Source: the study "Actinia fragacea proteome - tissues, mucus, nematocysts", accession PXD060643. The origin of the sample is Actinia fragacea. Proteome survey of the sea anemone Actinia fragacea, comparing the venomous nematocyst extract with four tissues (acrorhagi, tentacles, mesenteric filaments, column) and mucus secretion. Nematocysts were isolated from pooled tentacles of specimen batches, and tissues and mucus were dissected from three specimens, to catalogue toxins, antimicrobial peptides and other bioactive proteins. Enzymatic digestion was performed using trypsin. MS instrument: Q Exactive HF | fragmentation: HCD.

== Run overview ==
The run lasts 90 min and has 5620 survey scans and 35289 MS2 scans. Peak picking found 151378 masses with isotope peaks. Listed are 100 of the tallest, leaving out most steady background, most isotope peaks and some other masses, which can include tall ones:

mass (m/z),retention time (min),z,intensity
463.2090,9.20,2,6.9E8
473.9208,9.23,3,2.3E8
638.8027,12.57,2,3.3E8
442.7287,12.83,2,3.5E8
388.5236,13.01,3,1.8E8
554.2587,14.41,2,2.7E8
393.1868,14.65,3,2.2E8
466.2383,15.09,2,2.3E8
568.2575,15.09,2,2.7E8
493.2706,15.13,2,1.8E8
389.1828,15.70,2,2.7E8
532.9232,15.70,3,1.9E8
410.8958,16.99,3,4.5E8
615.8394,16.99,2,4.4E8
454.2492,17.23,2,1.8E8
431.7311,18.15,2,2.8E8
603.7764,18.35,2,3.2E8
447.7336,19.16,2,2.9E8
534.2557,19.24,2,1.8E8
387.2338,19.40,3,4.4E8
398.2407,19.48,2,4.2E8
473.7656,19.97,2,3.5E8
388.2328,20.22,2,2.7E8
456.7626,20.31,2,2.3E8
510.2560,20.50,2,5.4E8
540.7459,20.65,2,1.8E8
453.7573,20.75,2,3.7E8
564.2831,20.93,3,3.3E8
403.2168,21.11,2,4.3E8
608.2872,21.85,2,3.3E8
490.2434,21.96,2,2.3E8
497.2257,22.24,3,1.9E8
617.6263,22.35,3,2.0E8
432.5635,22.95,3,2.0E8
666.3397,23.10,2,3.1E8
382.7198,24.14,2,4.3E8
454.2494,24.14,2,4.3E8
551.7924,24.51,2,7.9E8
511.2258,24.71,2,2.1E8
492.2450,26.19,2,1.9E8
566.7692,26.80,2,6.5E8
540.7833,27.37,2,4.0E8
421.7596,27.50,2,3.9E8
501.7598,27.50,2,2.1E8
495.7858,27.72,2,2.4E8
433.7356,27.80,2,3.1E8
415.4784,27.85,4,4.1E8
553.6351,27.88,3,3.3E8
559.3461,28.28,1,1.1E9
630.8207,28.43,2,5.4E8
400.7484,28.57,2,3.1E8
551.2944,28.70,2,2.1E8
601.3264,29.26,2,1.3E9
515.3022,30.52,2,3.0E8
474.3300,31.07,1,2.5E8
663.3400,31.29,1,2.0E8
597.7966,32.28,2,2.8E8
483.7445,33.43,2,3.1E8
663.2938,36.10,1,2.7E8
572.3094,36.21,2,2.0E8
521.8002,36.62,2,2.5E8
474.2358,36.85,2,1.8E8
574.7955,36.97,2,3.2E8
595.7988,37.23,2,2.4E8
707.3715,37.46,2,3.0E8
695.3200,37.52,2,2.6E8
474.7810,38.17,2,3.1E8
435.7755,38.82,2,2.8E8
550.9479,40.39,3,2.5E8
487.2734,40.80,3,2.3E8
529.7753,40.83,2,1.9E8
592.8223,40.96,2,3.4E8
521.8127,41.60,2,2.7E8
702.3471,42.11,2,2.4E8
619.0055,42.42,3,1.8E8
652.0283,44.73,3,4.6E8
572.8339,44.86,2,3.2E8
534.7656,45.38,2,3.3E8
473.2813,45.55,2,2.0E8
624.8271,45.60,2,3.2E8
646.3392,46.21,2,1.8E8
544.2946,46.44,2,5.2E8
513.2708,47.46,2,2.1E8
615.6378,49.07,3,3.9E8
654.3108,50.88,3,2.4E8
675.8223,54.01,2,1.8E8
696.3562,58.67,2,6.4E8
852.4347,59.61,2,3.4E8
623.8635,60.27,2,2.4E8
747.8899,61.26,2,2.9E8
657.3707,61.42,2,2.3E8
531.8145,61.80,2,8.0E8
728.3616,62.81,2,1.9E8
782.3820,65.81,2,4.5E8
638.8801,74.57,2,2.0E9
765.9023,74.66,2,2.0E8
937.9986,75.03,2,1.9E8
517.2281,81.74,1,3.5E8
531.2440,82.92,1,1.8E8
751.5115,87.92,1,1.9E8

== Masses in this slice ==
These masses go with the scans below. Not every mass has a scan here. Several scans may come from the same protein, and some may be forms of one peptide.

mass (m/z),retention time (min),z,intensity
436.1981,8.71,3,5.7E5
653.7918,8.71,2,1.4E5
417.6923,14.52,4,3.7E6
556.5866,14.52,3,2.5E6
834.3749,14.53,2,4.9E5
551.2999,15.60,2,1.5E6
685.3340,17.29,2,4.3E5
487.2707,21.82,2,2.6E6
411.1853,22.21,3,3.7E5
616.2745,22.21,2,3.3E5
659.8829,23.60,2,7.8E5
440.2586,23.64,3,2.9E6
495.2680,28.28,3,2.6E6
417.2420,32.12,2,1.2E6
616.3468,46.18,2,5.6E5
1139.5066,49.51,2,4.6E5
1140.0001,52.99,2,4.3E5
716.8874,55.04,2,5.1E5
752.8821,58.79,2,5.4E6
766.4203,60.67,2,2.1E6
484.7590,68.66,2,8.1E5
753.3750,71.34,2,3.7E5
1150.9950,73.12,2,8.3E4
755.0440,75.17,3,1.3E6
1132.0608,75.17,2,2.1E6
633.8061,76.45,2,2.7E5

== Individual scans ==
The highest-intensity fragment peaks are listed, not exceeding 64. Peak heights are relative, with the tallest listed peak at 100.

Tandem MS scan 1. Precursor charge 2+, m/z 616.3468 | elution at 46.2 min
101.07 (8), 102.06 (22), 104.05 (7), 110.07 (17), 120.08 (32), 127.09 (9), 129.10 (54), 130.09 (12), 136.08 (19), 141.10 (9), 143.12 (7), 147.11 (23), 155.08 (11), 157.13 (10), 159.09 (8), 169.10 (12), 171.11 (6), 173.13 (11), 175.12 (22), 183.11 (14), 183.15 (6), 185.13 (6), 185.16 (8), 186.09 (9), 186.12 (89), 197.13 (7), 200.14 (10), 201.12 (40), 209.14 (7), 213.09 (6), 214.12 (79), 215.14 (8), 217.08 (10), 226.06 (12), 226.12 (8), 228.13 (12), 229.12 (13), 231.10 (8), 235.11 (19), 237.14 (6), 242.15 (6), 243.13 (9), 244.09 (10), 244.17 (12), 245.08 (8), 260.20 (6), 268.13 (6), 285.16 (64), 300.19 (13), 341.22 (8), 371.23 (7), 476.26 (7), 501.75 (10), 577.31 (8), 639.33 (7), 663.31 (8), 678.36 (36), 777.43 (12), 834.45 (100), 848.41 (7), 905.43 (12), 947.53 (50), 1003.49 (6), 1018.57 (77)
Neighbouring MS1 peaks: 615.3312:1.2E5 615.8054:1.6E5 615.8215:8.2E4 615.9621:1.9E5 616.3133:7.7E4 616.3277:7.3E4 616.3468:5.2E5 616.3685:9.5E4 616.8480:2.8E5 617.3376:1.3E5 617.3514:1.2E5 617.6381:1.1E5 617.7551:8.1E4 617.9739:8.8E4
Best candidate: NVALGVTTGMIR, 0.99
Source protein: Uncharacterized protein LOC116303878 (LOC116303878, A0A6P8IR15, Actinia tenebrosa)
Peak identities: y8 = 834.45, a2 = 186.12, b2 = 214.12, y10 = 1018.57, b3 = 285.16, y9 = 947.53, internal-VT = 201.12, y6 = 678.36, y1 = 175.12, internal-VT-H2O = 183.11, y7 = 777.43, internal-VT-CO = 173.13, internal-AL-CO = 157.13, y5 = 577.31, internal-VALG = 341.22, internal-LGVT = 371.23, internal-VA-CO = 143.12, imm M = 104.05, y4 = 476.26, internal-ALG = 242.15, b3-NH3 = 268.13, internal-VA = 171.11, internal-AL = 185.13

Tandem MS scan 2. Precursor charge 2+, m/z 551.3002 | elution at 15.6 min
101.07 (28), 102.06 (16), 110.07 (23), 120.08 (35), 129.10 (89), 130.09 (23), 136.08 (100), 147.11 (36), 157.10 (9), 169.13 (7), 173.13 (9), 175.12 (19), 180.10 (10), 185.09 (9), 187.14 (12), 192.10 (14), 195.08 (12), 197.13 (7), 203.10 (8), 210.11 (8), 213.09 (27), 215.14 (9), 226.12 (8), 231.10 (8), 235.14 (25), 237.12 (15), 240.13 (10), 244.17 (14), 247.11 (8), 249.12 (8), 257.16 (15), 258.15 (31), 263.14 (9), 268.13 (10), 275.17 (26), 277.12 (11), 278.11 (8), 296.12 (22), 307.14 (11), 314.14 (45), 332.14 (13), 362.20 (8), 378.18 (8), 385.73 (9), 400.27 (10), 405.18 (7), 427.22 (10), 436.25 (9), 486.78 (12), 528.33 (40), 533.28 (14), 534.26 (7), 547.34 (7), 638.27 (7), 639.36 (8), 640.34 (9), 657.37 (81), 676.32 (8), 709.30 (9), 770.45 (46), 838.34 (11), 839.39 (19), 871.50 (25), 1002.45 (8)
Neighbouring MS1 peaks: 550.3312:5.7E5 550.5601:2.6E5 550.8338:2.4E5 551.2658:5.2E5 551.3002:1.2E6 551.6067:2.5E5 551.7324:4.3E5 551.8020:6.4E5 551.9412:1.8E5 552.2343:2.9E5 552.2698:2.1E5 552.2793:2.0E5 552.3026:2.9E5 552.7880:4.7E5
Best candidate: (+42.01)-STTIEQRPK, 0.99
Source protein: YTH domain-containing family protein 1-like (LOC116304409, A0A6P8ISQ0, Actinia tenebrosa)
Peak identities: y1-H2O = 129.10, y5 = 657.37, y6 = 770.45, b3-H2O = 314.14, y4 = 528.33, y1 = 147.11, imm Q = 101.07, b2-H2O = 213.09, y7 = 871.50, y1-NH3 = 130.09, a1 = 102.06, y2 = 244.17, b3 = 332.14, y8^2 = 486.78, b4-H2O = 427.22, y3 = 400.27, y7^2 = 436.25, y5-NH3 = 640.34, y6^2 = 385.73, y5-H2O = 639.36, a2 = 203.10, b2 = 231.10

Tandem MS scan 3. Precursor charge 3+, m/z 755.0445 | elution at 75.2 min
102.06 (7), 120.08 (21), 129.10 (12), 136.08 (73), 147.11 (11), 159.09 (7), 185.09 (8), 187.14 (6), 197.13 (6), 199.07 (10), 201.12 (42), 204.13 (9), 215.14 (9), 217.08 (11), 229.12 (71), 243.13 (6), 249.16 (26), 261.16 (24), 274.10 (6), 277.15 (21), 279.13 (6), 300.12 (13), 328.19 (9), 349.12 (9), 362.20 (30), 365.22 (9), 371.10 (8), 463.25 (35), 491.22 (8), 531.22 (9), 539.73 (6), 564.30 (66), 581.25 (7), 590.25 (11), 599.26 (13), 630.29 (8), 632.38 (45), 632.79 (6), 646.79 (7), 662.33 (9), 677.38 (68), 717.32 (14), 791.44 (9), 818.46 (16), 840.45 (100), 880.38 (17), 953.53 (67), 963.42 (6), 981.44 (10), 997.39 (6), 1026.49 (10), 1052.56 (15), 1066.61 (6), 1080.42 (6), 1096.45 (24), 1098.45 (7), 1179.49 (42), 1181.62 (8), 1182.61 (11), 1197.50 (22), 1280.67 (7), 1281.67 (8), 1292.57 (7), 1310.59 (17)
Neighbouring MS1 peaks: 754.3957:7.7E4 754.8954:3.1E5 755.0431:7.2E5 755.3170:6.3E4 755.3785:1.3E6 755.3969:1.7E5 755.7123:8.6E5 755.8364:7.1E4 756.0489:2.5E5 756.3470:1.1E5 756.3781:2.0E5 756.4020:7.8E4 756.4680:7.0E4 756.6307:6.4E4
Best candidate: VPGDFNSYTDTIIYITTTGGK, 0.95
Source protein: FAD-linked oxidoreductase DDB_G0289697-like (LOC116302398, A0A6P8IKQ8, Actinia tenebrosa)
Peak identities: y8 = 840.45, imm Y = 136.08, y7 = 677.38, y9 = 953.53, y6 = 564.30, b11-H2O = 1179.49, y5 = 463.25, y4 = 362.20, internal-IY-CO = 249.16, b10 = 1096.45, y3 = 261.16, b11 = 1197.50, imm F = 120.08, internal-IY = 277.15, b12 = 1310.59, b8 = 880.38, b7 = 717.32, y1-H2O = 129.10, internal-TD = 217.08, y1 = 147.11, b9 = 981.44, internal-TD-H2O = 199.07, internal-TI = 215.14, internal-PGDFN = 531.22, y2 = 204.13, b6 = 630.29, b12-H2O = 1292.57, internal-TI-CO = 187.14, b9-H2O = 963.42, b2 = 197.13, y10 = 1066.61

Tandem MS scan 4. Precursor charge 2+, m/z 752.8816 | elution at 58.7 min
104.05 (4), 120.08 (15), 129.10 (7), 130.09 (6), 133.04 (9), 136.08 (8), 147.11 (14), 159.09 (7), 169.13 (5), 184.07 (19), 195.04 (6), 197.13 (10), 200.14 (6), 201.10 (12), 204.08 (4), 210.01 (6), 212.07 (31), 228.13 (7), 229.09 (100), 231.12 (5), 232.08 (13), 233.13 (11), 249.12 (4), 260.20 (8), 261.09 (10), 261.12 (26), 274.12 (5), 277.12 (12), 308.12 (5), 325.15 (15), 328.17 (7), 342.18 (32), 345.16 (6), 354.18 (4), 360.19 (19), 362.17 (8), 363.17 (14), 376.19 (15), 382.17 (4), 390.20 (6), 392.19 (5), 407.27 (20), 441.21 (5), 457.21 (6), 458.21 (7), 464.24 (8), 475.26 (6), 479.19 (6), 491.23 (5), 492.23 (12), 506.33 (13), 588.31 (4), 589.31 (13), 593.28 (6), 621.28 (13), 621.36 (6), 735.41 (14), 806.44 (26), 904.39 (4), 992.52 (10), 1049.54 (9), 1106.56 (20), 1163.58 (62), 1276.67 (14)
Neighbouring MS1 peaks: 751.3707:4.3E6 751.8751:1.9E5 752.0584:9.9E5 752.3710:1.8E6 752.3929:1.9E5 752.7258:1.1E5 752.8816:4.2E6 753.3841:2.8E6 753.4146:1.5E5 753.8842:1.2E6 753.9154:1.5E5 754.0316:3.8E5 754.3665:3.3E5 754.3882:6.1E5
Best candidate: NNLGGGWANDVFIK, 0.99
Source protein: Uncharacterized protein LOC116302554 (LOC116302554, A0A6P8IME2, Actinia tenebrosa)
Peak identities: b2 = 229.09, y11 = 1163.58, b3 = 342.18, b2-NH3 = 212.07, y7 = 806.44, y10 = 1106.56, y3 = 407.27, imm F = 120.08, b3-NH3 = 325.15, y1 = 147.11, y12 = 1276.67, y6 = 735.41, y4 = 506.33, a2 = 201.10, y8 = 992.52, y9 = 1049.54, y2 = 260.20, internal-DVF = 362.17, internal-NL = 228.13, y1-H2O = 129.10, imm W = 159.09, y5 = 621.36, internal-DVFI = 475.26, internal-NL-CO = 200.14, y1-NH3 = 130.09, b4-NH3 = 382.17

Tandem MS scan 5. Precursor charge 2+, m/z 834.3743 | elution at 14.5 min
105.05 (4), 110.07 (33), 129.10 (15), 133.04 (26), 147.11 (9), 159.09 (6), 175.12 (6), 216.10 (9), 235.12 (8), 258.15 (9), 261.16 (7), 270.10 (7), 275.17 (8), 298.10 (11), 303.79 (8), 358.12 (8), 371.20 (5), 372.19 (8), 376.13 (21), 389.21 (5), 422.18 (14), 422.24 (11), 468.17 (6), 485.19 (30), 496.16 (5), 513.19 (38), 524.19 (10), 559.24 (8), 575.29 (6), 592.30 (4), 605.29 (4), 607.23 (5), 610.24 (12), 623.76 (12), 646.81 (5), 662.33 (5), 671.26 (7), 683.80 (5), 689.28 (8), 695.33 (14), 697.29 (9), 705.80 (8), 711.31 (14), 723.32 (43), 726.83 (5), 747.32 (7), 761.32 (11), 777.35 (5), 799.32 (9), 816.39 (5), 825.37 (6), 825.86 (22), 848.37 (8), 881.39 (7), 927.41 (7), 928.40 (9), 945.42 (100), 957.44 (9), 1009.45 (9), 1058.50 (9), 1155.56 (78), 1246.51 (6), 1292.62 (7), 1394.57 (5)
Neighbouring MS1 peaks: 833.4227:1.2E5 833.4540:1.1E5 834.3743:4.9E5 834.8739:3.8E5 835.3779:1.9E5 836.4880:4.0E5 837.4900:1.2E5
Best candidate: NTC(+57.02)HPIPHC(+57.02)EFQK, 0.99
Source protein: FAD-linked oxidoreductase DDB_G0289697-like (LOC116302398, A0A6P8IKQ8, Actinia tenebrosa)
Peak identities: y7 = 945.42, y9 = 1155.56, b6 = 723.32, b4 = 513.19, imm H = 110.07, a4 = 485.19, imm C(cam) = 133.04, prec-NH3^2 = 825.86, b3 = 376.13, y1-H2O = 129.10, y5 = 711.31, a6 = 695.33, b10^2 = 623.76, b5 = 610.24, b12^2 = 761.32, y3 = 422.24, internal-C(+57.02)H = 298.10, internal-PHC(+57.02)E = 524.19, b8 = 957.44, y7-NH3 = 928.40, y1 = 147.11, internal-PHC(+57.02)EFQ = 799.32, y2-NH3 = 258.15, b2 = 216.10, y8 = 1058.50, b11^2 = 697.29, y2 = 275.17, b9^2 = 559.24, internal-HP = 235.12, b3-H2O = 358.12, y6 = 848.37, internal-C(+57.02)H-CO = 270.10, y7-H2O = 927.41, y10 = 1292.62, internal-PHC(+57.02)EF = 671.26, prec-H2O^2 = 825.37, b10 = 1246.51, y10^2 = 646.81, y12^2 = 777.35, b4-NH3 = 496.16, y11^2 = 726.83, internal-PIPHC(+57.02) = 605.29

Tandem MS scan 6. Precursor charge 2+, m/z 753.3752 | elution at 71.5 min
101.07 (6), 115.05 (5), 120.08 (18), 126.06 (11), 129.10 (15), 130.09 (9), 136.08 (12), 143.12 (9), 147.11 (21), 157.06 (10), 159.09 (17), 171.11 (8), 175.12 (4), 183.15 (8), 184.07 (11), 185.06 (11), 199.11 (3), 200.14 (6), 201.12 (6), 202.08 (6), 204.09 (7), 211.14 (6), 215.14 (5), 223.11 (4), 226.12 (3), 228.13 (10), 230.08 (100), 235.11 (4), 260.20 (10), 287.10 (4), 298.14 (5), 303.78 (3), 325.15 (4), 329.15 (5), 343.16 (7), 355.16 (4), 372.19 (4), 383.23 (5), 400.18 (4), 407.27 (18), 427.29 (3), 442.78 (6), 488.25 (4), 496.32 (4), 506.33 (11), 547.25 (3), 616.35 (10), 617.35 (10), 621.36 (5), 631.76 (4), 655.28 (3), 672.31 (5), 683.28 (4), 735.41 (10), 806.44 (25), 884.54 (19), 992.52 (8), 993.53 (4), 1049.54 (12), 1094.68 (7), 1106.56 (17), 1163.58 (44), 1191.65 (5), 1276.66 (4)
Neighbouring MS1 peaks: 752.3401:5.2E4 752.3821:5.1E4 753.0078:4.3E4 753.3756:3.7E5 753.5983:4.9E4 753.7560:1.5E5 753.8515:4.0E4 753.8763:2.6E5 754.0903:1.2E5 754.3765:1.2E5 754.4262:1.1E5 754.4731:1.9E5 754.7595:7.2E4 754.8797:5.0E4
Relative to scan 4, this peptide measures about 0.99 Da heavier. The peaks in common include that scan's y5, y6, y7, y8, y9, y10, y11 and y12. Shifted by that mass: scan 4's b2 to 230.08, b3 to 343.16.
Best candidate: NN(+0.98)LGGGWANDVFIK, 0.70 or N(+0.98)NLGGGWANDVFIK, 0.25
Source protein: Uncharacterized protein LOC116302554 (LOC116302554, A0A6P8IME2, Actinia tenebrosa)
Peak identities (first sequence): b2 = 230.08, y11 = 1163.58, y7 = 806.44, y1 = 147.11, y3 = 407.27, imm F = 120.08, y10 = 1106.56, imm W = 159.09, y1-H2O = 129.10, y9 = 1049.54, y4 = 506.33, internal-LGG = 228.13, y2 = 260.20, y6 = 735.41, y1-NH3 = 130.09, internal-LG-CO = 143.12, y8 = 992.52, internal-LG = 171.11, b3 = 343.16, a2 = 202.08, internal-NDV = 329.15, y5 = 621.36, internal-GG = 115.05, y12 = 1276.66, b3-H2O = 325.15, y8-NH3^2 = 488.25, b4 = 400.18, b7-NH3 = 683.28, a4 = 372.19

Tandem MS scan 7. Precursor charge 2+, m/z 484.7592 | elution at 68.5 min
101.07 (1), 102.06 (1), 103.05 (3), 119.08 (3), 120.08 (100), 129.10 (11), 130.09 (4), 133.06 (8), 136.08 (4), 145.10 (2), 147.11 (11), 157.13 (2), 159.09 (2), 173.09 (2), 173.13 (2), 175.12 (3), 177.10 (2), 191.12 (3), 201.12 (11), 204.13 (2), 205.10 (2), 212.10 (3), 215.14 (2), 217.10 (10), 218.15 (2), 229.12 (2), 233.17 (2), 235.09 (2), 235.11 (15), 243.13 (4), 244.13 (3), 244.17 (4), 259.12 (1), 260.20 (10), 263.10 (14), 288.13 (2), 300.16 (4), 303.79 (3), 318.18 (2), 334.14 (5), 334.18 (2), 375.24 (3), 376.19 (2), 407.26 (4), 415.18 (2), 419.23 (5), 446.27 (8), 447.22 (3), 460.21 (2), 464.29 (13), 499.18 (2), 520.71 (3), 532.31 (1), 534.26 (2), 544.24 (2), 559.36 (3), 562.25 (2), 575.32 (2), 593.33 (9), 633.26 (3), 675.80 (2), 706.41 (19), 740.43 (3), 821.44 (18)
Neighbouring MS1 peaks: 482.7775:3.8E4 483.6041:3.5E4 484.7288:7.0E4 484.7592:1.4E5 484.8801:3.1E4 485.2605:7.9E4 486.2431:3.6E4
Best candidate: FDLEGFLK, 0.99
Source protein: Uncharacterized protein LOC116303878 (LOC116303878, A0A6P8IR15, Actinia tenebrosa)
Peak identities: imm F = 120.08, y6 = 706.41, y7 = 821.44, a2 = 235.11, b2 = 263.10, y4 = 464.29, y1 = 147.11, internal-DL-CO = 201.12, y1-H2O = 129.10, y2 = 260.20, y5 = 593.33, internal-EGF = 334.14, y1-NH3 = 130.09, internal-LEG = 300.16, internal-LE = 243.13, y3 = 407.26, internal-LEGF = 447.22, internal-DL = 229.12, b5 = 562.25, y5-H2O = 575.32, a5 = 534.26, internal-LE-CO = 215.14, internal-GF-CO = 177.10, internal-DLEG = 415.18, b3 = 376.19, internal-GF = 205.10, b5-H2O = 544.24, internal-GFL = 318.18, imm E = 102.06

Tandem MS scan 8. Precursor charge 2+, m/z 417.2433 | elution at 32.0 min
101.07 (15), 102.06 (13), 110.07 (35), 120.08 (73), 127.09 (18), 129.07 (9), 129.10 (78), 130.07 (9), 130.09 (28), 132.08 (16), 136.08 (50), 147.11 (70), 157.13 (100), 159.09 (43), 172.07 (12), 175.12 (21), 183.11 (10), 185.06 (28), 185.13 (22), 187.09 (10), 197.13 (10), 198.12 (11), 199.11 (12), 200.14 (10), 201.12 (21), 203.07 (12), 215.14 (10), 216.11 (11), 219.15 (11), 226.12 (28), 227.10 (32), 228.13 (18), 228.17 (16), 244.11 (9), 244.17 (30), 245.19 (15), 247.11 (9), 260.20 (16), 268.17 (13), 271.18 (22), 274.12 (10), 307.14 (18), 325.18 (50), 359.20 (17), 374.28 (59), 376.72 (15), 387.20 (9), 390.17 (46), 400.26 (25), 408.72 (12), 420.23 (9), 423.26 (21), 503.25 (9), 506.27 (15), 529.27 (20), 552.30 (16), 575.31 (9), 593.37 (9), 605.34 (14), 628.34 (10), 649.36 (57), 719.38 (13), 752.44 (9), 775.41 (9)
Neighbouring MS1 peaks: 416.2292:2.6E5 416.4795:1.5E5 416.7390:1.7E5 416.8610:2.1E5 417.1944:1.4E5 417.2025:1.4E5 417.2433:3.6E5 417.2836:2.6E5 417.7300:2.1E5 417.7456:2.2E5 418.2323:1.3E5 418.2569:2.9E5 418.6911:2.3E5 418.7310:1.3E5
Best candidate: ALPEYLK, 0.95
Source protein: Uncharacterized protein LOC116302554 (LOC116302554, A0A6P8IME2, Actinia tenebrosa)
Peak identities: a2 = 157.13, y1-H2O = 129.10, y1 = 147.11, y5 = 649.36, imm Y = 136.08, y5^2 = 325.18, internal-PEY = 390.17, y1-NH3 = 130.09, b2 = 185.13, y3 = 423.26, y2 = 260.20, y4 = 552.30, imm E = 102.06, prec-NH3^2 = 408.72, internal-LPEY = 503.25

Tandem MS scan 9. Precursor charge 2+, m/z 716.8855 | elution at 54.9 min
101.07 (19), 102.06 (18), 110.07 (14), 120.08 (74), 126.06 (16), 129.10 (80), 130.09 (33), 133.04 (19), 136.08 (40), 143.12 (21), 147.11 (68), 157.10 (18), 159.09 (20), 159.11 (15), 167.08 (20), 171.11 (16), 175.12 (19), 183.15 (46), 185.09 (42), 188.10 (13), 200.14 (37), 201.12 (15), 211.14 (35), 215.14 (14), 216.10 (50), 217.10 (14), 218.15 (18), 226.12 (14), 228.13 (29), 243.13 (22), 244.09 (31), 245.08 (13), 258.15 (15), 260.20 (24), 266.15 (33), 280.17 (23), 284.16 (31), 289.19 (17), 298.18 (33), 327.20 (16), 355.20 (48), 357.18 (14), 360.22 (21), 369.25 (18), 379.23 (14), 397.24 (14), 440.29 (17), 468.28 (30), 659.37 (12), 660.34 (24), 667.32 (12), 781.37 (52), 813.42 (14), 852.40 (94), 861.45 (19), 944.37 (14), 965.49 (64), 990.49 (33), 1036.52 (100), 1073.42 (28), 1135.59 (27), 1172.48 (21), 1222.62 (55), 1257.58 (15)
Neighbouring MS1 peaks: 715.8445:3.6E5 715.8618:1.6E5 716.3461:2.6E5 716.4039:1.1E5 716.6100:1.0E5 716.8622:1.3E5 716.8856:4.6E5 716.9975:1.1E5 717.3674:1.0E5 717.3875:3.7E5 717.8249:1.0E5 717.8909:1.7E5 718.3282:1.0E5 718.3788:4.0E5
Best candidate: LPSVALANC(+57.02)FAAAK, 0.99
Source protein: Uncharacterized protein LOC116302554 (LOC116302554, A0A6P8IME2, Actinia tenebrosa)
Peak identities: y10 = 1036.52, y8 = 852.40, y1-H2O = 129.10, imm F = 120.08, y1 = 147.11, y9 = 965.49, y12 = 1222.62, y7 = 781.37, internal-PSVA = 355.20, a2 = 183.15, internal-PS = 185.09, y2-H2O = 200.14, b2 = 211.14, y1-NH3 = 130.09, internal-PSV-H2O = 266.15, b3 = 298.18, internal-PSV = 284.16, b5 = 468.28, y11 = 1135.59, y13^2 = 660.34, b3-H2O = 280.17, internal-VA-CO = 143.12, y4 = 360.22, internal-PS-H2O = 167.08, imm C(cam) = 133.04, a4 = 369.25, internal-PS-CO = 157.10, y2 = 218.15, a5 = 440.29, y3 = 289.19, internal-VA = 171.11, y2-NH3 = 201.12, internal-SVA = 258.15, b4-H2O = 379.23, b4 = 397.24, y6 = 667.32

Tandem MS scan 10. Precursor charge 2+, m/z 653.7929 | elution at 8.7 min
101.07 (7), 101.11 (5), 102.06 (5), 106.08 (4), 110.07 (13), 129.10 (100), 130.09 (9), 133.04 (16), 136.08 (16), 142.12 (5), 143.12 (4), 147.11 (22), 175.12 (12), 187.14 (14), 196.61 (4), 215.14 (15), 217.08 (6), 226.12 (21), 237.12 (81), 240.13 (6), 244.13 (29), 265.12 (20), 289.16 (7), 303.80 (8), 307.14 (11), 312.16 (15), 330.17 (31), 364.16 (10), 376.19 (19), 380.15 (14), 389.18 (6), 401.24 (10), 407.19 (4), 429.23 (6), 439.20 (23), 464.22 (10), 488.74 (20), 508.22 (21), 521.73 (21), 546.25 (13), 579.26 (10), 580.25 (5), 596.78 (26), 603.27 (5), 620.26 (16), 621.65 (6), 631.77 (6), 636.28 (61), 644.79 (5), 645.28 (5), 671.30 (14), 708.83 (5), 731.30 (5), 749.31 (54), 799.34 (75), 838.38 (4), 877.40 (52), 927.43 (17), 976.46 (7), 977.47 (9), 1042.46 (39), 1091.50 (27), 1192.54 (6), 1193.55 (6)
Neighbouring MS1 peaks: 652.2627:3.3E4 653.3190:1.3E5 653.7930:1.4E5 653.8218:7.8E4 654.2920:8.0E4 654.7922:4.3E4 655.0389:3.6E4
Best candidate: TYDKYGAGSGC(+57.02)K, 0.99
Source protein: Uncharacterized protein LOC116302554 (LOC116302554, A0A6P8IME2, Actinia tenebrosa)
Peak identities: y1-H2O = 129.10, a2 = 237.12, y8 = 799.34, y7 = 636.28, y10 = 1042.46, internal-DK = 244.13, y1 = 147.11, y10^2 = 521.73, y5 = 508.22, b2 = 265.12, y9 = 927.43, imm C(cam) = 133.04, imm Y = 136.08, b3 = 380.15, b5 = 671.30, y2 = 307.14, y9^2 = 464.22, y6 = 579.26, y3 = 364.16, y1-NH3 = 130.09, prec-NH3^2 = 645.28, prec-H2O^2 = 644.79, y11^2 = 603.27, imm K = 101.11, b8-H2O = 838.38, internal-YDK = 407.19
Further peaks fit a co-eluting peptide: ITDVKEEDSNR/2 at m/z 653.32, with y1 = 175.12, b2 = 215.14, y2 = 289.16, b3 = 330.17, y3 = 376.19, b4 = 429.23, y5 = 620.26, y6 = 749.31, y7 = 877.40, y9 = 1091.50

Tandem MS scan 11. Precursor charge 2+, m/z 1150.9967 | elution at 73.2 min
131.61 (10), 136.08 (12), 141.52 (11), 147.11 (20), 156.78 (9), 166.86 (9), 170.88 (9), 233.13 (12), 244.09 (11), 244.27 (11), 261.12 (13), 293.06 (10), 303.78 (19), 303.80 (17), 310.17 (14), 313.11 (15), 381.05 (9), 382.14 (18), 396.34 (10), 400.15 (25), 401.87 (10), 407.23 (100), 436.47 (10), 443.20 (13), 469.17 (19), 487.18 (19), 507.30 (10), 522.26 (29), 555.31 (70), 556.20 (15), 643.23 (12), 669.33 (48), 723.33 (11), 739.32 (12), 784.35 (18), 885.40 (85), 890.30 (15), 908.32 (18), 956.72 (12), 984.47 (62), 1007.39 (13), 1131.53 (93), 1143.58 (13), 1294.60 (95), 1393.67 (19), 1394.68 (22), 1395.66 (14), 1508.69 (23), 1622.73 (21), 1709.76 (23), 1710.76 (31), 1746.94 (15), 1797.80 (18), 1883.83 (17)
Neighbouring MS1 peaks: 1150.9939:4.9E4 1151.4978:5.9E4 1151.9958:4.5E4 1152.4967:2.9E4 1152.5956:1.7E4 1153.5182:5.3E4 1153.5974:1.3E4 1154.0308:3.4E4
Best candidate: DGTGSSSSNDVYFVTDFDPYK, 0.99
Source protein: Uncharacterized protein LOC116302554 (LOC116302554, A0A6P8IME2, Actinia tenebrosa)
Peak identities: y3 = 407.23, y10 = 1294.60, y9 = 1131.53, y7 = 885.40, y8 = 984.47, y5 = 669.33, y14 isotope = 1710.76, y4 = 522.26, b5-H2O = 400.15, y12 = 1508.69, y14 = 1709.76, y11 isotope = 1394.68, y13 = 1622.73, y1 = 147.11, b6-H2O = 487.18, y11 = 1393.67, b10 = 908.32, y6 = 784.35, y16 = 1883.83, b4-H2O = 313.11, y2 = 310.17, internal-PY = 261.12, b11 = 1007.39, internal-PY-CO = 233.13, imm Y = 136.08

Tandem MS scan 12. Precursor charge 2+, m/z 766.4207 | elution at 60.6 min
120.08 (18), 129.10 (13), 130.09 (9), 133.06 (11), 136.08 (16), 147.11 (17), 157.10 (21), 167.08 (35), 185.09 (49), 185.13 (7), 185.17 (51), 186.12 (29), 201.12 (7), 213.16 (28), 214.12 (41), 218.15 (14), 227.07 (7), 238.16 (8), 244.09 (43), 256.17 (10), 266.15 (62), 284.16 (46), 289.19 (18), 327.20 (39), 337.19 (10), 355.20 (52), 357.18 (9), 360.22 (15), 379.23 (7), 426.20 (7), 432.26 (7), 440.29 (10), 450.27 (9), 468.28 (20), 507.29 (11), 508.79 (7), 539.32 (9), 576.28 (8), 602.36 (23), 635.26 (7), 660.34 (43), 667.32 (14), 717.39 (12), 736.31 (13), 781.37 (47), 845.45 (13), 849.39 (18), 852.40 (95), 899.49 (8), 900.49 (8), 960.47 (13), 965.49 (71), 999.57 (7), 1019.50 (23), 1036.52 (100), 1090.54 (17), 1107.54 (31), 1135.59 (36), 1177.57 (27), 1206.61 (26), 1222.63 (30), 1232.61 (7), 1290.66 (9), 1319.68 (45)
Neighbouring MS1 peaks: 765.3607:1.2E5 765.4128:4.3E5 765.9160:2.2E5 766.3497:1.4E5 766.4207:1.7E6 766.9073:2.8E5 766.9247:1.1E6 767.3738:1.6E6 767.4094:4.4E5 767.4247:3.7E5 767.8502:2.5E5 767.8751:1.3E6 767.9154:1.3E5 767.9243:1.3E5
Compared with scan 9, the neutral mass is about 99.07 Da heavier. The peaks in common include scan 9's y6, y7, y8, y9, y10, y11, y12 and y13^2.
Best candidate: VLPSVALANC(+57.02)FAAAK, 0.99
Source protein: Uncharacterized protein LOC116302554 (LOC116302554, A0A6P8IME2, Actinia tenebrosa)
Peak identities: y10 = 1036.52, y8 = 852.40, y9 = 965.49, internal-PSV-H2O = 266.15, internal-PSVA = 355.20, a2 = 185.17, internal-PS = 185.09, y7 = 781.37, internal-PSV = 284.16, y13 = 1319.68, y13^2 = 660.34, internal-AAA = 214.12, y11 = 1135.59, internal-PS-H2O = 167.08, y12 = 1222.63, b2 = 213.16, y10-NH3 = 1019.50, internal-PS-CO = 157.10, internal-PSVAL = 468.28, imm F = 120.08, y3 = 289.19, y1 = 147.11, y4 = 360.22, y6 = 667.32, y2 = 218.15, y1-H2O = 129.10, y5 = 507.29, internal-ALA = 256.17, internal-PSVALA = 539.32, y1-NH3 = 130.09, y2-NH3 = 201.12, internal-AL = 185.13, b4-H2O = 379.23

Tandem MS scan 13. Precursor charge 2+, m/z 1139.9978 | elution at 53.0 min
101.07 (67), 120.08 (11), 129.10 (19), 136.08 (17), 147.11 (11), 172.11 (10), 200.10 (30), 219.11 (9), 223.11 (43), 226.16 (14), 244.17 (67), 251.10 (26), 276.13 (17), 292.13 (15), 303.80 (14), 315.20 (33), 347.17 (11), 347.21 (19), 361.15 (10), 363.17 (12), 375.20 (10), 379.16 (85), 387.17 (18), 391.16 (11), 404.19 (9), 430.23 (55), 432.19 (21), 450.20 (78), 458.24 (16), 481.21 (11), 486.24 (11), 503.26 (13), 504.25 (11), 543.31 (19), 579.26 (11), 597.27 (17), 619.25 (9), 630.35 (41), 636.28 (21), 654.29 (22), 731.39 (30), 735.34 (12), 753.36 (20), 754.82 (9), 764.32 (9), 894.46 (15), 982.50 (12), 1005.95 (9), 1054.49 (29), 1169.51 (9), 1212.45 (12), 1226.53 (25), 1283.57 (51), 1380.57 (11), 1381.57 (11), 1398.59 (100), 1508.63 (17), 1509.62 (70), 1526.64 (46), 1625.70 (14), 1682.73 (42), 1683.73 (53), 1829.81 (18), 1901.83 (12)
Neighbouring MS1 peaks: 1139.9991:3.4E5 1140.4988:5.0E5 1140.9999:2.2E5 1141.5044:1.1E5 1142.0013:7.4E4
Best candidate: SYQAFGVQN(+0.98)GGDC(+57.02)YTSIDAPK, 0.99
Source protein: Uncharacterized protein LOC116302554 (LOC116302554, A0A6P8IME2, Actinia tenebrosa)
Peak identities: y13 = 1398.59, b3 = 379.16, b4 = 450.20, y14-NH3 = 1509.62, imm Q = 101.07, y2 = 244.17, y4 = 430.23, y16 isotope = 1683.73, y12 = 1283.57, y14 = 1526.64, a2 = 223.11, y16 = 1682.73, y6 = 630.35, y3 = 315.20, y7 = 731.39, internal-QA = 200.10, y9 = 1054.49, b2 = 251.10, y11 = 1226.53, b6 = 654.29, b6-H2O = 636.28, b4-H2O = 432.19, b7 = 753.36, y5 = 543.31, y1-H2O = 129.10, y17 = 1829.81, b5 = 597.27, imm Y = 136.08, y14-H2O = 1508.63, internal-AFG = 276.13, internal-YQ = 292.13, y8 = 894.46, y15 = 1625.70, y2-H2O = 226.16, b7-H2O = 735.34, internal-YQA = 363.17, internal-QAF = 347.17, y1 = 147.11, y13-NH3 = 1381.57, b5-H2O = 579.26, y13-H2O = 1380.57, imm F = 120.08, internal-QA-CO = 172.11, internal-AFGV = 375.20, b3-H2O = 361.15, y10 = 1169.51, internal-AF = 219.11, y19-H2O^2 = 1005.95, internal-QAFG = 404.19, y14-H2O^2 = 754.82

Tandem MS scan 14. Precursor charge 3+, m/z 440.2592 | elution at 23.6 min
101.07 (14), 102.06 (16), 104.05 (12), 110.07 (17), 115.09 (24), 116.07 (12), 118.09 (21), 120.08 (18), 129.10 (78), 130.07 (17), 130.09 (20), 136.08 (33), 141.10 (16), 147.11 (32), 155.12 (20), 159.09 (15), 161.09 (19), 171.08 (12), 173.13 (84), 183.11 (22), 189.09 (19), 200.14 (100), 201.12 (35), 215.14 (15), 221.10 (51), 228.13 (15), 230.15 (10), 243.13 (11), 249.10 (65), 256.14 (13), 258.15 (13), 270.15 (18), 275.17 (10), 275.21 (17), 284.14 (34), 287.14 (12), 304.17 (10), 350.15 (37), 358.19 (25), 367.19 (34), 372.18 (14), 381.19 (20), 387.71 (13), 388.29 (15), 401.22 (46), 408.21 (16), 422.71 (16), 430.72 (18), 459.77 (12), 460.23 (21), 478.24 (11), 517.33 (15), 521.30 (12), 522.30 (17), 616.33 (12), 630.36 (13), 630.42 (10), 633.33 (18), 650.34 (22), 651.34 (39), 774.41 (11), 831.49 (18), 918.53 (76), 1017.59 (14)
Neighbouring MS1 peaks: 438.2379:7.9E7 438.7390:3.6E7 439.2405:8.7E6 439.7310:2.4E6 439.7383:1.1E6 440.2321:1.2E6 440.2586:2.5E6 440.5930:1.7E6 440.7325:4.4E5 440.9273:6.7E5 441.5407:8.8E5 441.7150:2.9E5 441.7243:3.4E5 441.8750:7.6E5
Best candidate: ISTVSSNLELKK, 0.99
Source protein: SH3 domain-binding glutamic acid-rich-like protein 3 (LOC116303172, A0A6P8IQ09, Actinia tenebrosa)
Peak identities: a2 = 173.13, y1-H2O = 129.10, y8 = 918.53, b2 = 201.12, y1 = 147.11, b2-H2O = 183.11, y1-NH3 = 130.09, y7 = 831.49, y2 = 275.21, imm E = 102.06, y4 = 517.33, y3 = 388.29, y9 = 1017.59, y8^2 = 459.77, y5 = 630.42

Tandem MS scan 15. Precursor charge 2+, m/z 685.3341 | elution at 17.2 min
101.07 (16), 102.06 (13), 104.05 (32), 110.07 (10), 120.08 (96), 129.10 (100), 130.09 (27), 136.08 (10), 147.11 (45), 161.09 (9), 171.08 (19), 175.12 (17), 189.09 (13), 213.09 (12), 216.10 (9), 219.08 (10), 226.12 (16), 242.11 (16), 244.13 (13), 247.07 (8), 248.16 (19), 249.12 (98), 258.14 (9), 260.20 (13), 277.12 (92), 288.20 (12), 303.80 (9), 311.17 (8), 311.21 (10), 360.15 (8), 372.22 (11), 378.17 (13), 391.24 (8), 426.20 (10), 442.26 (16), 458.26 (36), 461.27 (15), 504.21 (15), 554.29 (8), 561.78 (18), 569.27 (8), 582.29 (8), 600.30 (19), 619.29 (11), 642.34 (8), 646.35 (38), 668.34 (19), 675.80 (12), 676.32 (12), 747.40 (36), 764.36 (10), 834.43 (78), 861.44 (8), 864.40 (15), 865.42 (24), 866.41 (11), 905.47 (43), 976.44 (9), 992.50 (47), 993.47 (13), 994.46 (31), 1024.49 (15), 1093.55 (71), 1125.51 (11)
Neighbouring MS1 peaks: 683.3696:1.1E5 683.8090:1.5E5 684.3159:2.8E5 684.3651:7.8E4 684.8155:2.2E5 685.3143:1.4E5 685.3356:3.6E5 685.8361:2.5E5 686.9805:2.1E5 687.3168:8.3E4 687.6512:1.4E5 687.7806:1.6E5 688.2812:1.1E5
Best candidate: FETSASTGQNVTK, 0.99
Source protein: small monomeric GTPase (LOC116290993, A0A6P8HC22, Actinia tenebrosa)
Peak identities: y1-H2O = 129.10, a2 = 249.12, imm F = 120.08, b2 = 277.12, y8 = 834.43, y11 = 1093.55, y10 = 992.50, y1 = 147.11, y9 = 905.47, y6 = 646.35, y7 = 747.40, y1-NH3 = 130.09, y2 = 248.16, internal-TS-H2O = 171.08, imm Q = 101.07, y4 = 461.27, internal-TS = 189.09, b3 = 378.17, imm E = 102.06, internal-TS-CO = 161.09, b3-H2O = 360.15

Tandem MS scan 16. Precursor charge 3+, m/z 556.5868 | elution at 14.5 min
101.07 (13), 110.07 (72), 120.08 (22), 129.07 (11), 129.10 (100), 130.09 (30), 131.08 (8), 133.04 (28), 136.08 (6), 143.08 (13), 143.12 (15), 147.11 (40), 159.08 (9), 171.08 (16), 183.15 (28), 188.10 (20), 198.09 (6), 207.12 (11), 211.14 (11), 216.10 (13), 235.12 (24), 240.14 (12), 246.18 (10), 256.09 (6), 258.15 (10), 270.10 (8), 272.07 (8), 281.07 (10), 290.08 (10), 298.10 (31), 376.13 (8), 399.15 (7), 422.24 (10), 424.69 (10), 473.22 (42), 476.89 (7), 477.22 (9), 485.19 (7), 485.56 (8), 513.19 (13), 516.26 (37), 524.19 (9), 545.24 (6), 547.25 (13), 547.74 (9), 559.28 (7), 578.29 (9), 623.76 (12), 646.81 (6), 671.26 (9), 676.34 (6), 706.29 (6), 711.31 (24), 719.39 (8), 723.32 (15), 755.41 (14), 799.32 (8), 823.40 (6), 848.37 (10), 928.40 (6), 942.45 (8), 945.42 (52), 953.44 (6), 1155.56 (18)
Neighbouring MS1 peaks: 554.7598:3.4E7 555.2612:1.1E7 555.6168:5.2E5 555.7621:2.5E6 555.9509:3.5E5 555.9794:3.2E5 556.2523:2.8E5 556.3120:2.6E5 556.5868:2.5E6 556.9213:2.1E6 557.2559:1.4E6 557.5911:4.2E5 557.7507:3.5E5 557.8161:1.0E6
The same neutral mass as scan 5, in a different charge state and at about the same time. Shared peaks include that scan's b10^2, y1, y3, y5, y6, y7, y9 and y10^2.
Best candidate: NTC(+57.02)HPIPHC(+57.02)EFQK, 0.99
Source protein: FAD-linked oxidoreductase DDB_G0289697-like (LOC116302398, A0A6P8IKQ8, Actinia tenebrosa)
Peak identities: y1-H2O = 129.10, imm H = 110.07, y7 = 945.42, y7^2 = 473.22, y1 = 147.11, internal-C(+57.02)H = 298.10, y1-NH3 = 130.09, imm C(cam) = 133.04, internal-PI-CO = 183.15, internal-HP = 235.12, y5 = 711.31, imm F = 120.08, a2 = 188.10, y9 = 1155.56, b6 = 723.32, imm Q = 101.07, b2 = 216.10, b4 = 513.19, b10^2 = 623.76, internal-HP-CO = 207.12, internal-PI = 211.14, y6 = 848.37, y2-NH3 = 258.15, y6^2 = 424.69, y3 = 422.24, internal-C(+57.02)E = 290.08, internal-PHC(+57.02)EF = 671.26, y9^2 = 578.29, internal-PHC(+57.02)E = 524.19, b3 = 376.13, internal-PHC(+57.02)EFQ = 799.32, internal-C(+57.02)E-H2O = 272.07, internal-C(+57.02)H-CO = 270.10, internal-TC(+57.02)H = 399.15, a4 = 485.19, y10^2 = 646.81, b2-H2O = 198.09, y7-NH3 = 928.40, b6-NH3 = 706.29

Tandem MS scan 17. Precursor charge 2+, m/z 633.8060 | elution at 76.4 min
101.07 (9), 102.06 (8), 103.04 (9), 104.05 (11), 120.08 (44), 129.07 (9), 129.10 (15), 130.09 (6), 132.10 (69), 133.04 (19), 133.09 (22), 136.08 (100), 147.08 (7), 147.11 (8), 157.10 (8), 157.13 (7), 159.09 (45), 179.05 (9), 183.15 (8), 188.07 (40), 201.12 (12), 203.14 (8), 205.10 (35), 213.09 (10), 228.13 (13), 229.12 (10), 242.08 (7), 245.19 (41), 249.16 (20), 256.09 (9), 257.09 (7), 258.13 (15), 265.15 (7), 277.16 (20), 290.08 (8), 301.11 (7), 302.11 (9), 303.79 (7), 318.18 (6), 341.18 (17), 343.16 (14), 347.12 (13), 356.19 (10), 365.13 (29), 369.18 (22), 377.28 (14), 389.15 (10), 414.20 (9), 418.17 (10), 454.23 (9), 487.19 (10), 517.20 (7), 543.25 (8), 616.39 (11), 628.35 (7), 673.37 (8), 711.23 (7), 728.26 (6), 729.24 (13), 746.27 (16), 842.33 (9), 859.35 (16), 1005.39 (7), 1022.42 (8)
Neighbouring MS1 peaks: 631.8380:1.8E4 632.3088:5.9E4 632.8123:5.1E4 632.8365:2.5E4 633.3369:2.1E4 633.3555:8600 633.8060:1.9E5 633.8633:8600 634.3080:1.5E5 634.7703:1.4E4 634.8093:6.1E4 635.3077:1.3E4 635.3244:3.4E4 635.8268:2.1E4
Best candidate: GSDWANDIYLI, 0.99
Source protein: Uncharacterized protein LOC116302554 (LOC116302554, A0A6P8IME2, Actinia tenebrosa)
Peak identities: imm Y = 136.08, y1 = 132.10, imm W = 159.09, y2 = 245.19, b8 = 859.35, b7 = 746.27, internal-NDI = 343.16, b7-NH3 = 729.24, internal-SDW = 389.15, internal-DWAN = 487.19, b8-NH3 = 842.33, internal-ANDI = 414.20, b9 = 1022.42, b5 = 517.20, internal-AND = 301.11, b3-H2O = 242.08, b9-NH3 = 1005.39, b7-H2O = 728.26

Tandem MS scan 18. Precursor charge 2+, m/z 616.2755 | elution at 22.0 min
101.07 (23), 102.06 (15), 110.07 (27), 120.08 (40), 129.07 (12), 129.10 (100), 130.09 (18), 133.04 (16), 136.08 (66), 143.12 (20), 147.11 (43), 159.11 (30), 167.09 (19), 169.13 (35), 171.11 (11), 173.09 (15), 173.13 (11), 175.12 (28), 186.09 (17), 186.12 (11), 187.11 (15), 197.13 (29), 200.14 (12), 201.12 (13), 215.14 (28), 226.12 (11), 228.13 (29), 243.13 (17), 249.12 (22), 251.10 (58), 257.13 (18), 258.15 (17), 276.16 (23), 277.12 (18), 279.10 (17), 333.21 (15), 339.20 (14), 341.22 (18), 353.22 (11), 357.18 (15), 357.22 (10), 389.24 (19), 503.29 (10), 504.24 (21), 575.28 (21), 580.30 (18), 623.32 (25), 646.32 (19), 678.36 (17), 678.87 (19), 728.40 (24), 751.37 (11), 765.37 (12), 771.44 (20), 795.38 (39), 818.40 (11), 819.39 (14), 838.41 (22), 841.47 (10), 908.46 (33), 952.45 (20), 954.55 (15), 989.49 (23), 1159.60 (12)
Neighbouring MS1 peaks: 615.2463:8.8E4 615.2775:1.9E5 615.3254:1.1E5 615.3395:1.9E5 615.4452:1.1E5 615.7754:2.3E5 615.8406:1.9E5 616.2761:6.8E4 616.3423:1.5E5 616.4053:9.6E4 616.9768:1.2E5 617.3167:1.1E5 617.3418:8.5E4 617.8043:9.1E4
Best candidate: DYNSQGYVER with an M+1 precursor, 0.85
Source protein: YTH domain-containing family protein 1-like (LOC116304409, A0A6P8ISQ0, Actinia tenebrosa)
Peak identities: imm Y = 136.08, a2 = 251.10, y1 = 175.12, y5 = 623.32, imm Q = 101.07, y7 = 838.41, y8 = 952.45, b2 = 279.10, imm E = 102.06, y6 = 751.37

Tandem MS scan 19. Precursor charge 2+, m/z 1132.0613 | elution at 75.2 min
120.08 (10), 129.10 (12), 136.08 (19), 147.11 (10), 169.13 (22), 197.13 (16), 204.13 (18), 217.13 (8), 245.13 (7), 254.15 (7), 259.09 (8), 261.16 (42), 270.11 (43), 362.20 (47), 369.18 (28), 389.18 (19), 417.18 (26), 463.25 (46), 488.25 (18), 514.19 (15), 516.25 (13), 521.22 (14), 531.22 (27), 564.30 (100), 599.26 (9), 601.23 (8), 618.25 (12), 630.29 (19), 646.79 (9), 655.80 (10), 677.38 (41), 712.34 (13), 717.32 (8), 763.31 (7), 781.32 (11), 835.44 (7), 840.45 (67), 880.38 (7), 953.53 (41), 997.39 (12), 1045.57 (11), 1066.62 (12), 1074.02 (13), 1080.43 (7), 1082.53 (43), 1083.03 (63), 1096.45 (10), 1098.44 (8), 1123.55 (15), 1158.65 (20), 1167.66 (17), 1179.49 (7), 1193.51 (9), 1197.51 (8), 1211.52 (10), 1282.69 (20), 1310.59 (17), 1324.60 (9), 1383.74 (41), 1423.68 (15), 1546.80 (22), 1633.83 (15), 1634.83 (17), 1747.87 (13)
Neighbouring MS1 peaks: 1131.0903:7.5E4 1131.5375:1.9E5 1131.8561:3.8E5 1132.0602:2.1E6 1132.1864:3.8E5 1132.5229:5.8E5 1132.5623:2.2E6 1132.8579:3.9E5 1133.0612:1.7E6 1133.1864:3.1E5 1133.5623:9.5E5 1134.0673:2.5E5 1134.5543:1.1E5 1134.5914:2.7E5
Same neutral mass as scan 3, at another charge and at about the same time. The peaks in common include that scan's y3, y4, y5, y6, y7, y8, y9 and y10.
Best candidate: VPGDFNSYTDTIIYITTTGGK, 0.99
Source protein: FAD-linked oxidoreductase DDB_G0289697-like (LOC116302398, A0A6P8IKQ8, Actinia tenebrosa)
Peak identities: y6 = 564.30, y8 = 840.45, y20^2 isotope = 1083.03, y4 = 362.20, y5 = 463.25, y20^2 = 1082.53, internal-PGD = 270.11, y3 = 261.16, y9 = 953.53, y7 = 677.38, y13 = 1383.74, b4 = 369.18, internal-PGDFN = 531.22, internal-PGDF = 417.18, y14 = 1546.80, a2 = 169.13, y12 = 1282.69, imm Y = 136.08, b6 = 630.29, a5 = 488.25, y2 = 204.13, y11 = 1167.66, b12 = 1310.59, y15 isotope = 1634.83, b2 = 197.13, prec-NH3^2 = 1123.55, b13 = 1423.68, y15 = 1633.83, b5 = 516.25, y20-NH3^2 = 1074.02, y16 = 1747.87, y10 = 1066.62, y1-H2O = 129.10, internal-PGDFNS = 618.25, imm F = 120.08, y1 = 147.11, b10 = 1096.45, b7 = 717.32, b11 = 1197.51, b11-H2O = 1179.49, b8 = 880.38, b3 = 254.15

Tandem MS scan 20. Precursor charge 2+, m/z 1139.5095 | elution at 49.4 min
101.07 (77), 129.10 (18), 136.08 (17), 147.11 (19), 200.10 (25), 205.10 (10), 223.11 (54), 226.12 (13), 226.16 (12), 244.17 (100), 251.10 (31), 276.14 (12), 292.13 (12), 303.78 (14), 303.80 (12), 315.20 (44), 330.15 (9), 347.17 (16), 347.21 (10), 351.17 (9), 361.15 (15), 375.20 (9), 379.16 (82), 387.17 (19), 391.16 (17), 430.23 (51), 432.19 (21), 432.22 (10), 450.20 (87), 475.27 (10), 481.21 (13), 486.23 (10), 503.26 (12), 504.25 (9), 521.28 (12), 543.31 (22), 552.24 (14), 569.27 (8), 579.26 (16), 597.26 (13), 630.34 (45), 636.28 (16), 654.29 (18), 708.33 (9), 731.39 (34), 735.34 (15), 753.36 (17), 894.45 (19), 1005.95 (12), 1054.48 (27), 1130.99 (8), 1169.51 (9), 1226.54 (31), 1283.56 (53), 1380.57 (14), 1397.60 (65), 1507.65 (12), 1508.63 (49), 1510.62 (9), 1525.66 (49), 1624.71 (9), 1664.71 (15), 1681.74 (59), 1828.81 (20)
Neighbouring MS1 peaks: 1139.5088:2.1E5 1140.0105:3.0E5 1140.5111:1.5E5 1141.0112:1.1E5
Against scan 13, the neutral mass is about 0.98 Da lighter. The peaks in common include scan 13's y5, y6, y7, y8, y9, y10, y11 and y12. Shifted by that mass: that scan's y13 to 1397.60, y14 to 1525.66, y15 to 1624.71, y16 to 1681.74, y17 to 1828.81.
Best candidate: SYQAFGVQNGGDC(+57.02)YTSIDAPK, 0.99
Source protein: Uncharacterized protein LOC116302554 (LOC116302554, A0A6P8IME2, Actinia tenebrosa)
Peak identities: y2 = 244.17, b4 = 450.20, b3 = 379.16, imm Q = 101.07, y13 = 1397.60, y16 = 1681.74, a2 = 223.11, y12 = 1283.56, y4 = 430.23, y14-NH3 = 1508.63, y14 = 1525.66, y6 = 630.34, y3 = 315.20, y7 = 731.39, y11 = 1226.54, b2 = 251.10, y9 = 1054.48, internal-QA = 200.10, y5 = 543.31, b4-H2O = 432.19, y17 = 1828.81, y8 = 894.45, y1 = 147.11, y1-H2O = 129.10, b6 = 654.29, b7 = 753.36, imm Y = 136.08, internal-QAF = 347.17, b6-H2O = 636.28, b5-H2O = 579.26, b7-H2O = 735.34, b3-H2O = 361.15, y16-NH3 = 1664.71, y13-NH3 = 1380.57, b5 = 597.26, internal-YQ = 292.13, internal-AFG = 276.14, y14-H2O = 1507.65, y2-H2O = 226.16, y19-NH3^2 = 1005.95, internal-FG = 205.10, internal-FGVQ = 432.22, y15 = 1624.71, a3 = 351.17, y10 = 1169.51, internal-AFGV = 375.20, prec-NH3^2 = 1130.99, a5 = 569.27

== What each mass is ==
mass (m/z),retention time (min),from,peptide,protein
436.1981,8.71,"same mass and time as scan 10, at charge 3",TYDKYGAGSGC(+57.02)K,Uncharacterized protein LOC116302554 (A0A6P8IME2)
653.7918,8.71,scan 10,TYDKYGAGSGC(+57.02)K,Uncharacterized protein LOC116302554 (A0A6P8IME2)
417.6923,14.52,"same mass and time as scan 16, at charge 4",NTC(+57.02)HPIPHC(+57.02)EFQK,FAD-linked oxidoreductase DDB_G0289697-like (A0A6P8IKQ8)
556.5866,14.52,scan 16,NTC(+57.02)HPIPHC(+57.02)EFQK,FAD-linked oxidoreductase DDB_G0289697-like (A0A6P8IKQ8)
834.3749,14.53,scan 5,NTC(+57.02)HPIPHC(+57.02)EFQK,FAD-linked oxidoreductase DDB_G0289697-like (A0A6P8IKQ8)
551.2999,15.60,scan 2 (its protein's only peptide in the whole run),(+42.01)-STTIEQRPK,YTH domain-containing family protein 1-like (A0A6P8ISQ0) (rests on one peptide)
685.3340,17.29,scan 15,FETSASTGQNVTK,small monomeric GTPase (A0A6P8HC22)
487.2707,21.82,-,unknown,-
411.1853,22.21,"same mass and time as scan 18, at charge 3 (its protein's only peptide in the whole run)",DYNSQGYVER with an M+1 precursor,YTH domain-containing family protein 1-like (A0A6P8ISQ0) (rests on one peptide)
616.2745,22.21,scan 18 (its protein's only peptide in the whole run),DYNSQGYVER with an M+1 precursor,YTH domain-containing family protein 1-like (A0A6P8ISQ0) (rests on one peptide)
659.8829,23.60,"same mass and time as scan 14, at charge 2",ISTVSSNLELKK,SH3 domain-binding glutamic acid-rich-like protein 3 (A0A6P8IQ09)
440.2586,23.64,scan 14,ISTVSSNLELKK,SH3 domain-binding glutamic acid-rich-like protein 3 (A0A6P8IQ09)
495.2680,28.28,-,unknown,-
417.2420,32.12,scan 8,ALPEYLK,Uncharacterized protein LOC116302554 (A0A6P8IME2)
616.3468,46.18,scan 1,NVALGVTTGMIR,Uncharacterized protein LOC116303878 (A0A6P8IR15)
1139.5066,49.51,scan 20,SYQAFGVQNGGDC(+57.02)YTSIDAPK,Uncharacterized protein LOC116302554 (A0A6P8IME2)
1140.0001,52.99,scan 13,SYQAFGVQN(+0.98)GGDC(+57.02)YTSIDAPK,Uncharacterized protein LOC116302554 (A0A6P8IME2)
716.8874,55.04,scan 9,LPSVALANC(+57.02)FAAAK,Uncharacterized protein LOC116302554 (A0A6P8IME2)
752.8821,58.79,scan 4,NNLGGGWANDVFIK,Uncharacterized protein LOC116302554 (A0A6P8IME2)
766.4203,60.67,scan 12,VLPSVALANC(+57.02)FAAAK,Uncharacterized protein LOC116302554 (A0A6P8IME2)
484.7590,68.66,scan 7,FDLEGFLK,Uncharacterized protein LOC116303878 (A0A6P8IR15)
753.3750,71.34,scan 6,NN(+0.98)LGGGWANDVFIK (site uncertain),Uncharacterized protein LOC116302554 (A0A6P8IME2)
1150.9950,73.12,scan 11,DGTGSSSSNDVYFVTDFDPYK,Uncharacterized protein LOC116302554 (A0A6P8IME2)
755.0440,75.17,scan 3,VPGDFNSYTDTIIYITTTGGK,FAD-linked oxidoreductase DDB_G0289697-like (A0A6P8IKQ8)
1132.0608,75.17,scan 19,VPGDFNSYTDTIIYITTTGGK,FAD-linked oxidoreductase DDB_G0289697-like (A0A6P8IKQ8)
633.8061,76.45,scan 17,GSDWANDIYLI,Uncharacterized protein LOC116302554 (A0A6P8IME2)

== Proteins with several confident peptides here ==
- Scans 1 and 7: 2 peptides of Uncharacterized protein LOC116303878 (LOC116303878, A0A6P8IR15, Actinia tenebrosa). These scans cover residues 93-100 and 251-262 of its 672 residues.
- Scans 2 and 18: 2 peptides of YTH domain-containing family protein 1-like (LOC116304409, A0A6P8ISQ0, Actinia tenebrosa). These scans cover residues 2-20 of its 527 residues.
- Scans 3, 5, 16 and 19: 2 peptides of FAD-linked oxidoreductase DDB_G0289697-like (LOC116302398, A0A6P8IKQ8, Actinia tenebrosa). These scans cover residues 284-296 and 334-354 of its 444 residues.
- Scans 4, 6, 8, 9, 10, 11, 12, 13, 17 and 20: 8 peptides of Uncharacterized protein LOC116302554 (LOC116302554, A0A6P8IME2, Actinia tenebrosa). These scans cover residues 39-45, 98-111, 329-382, 494-508 and 635-645 of its 645 residues.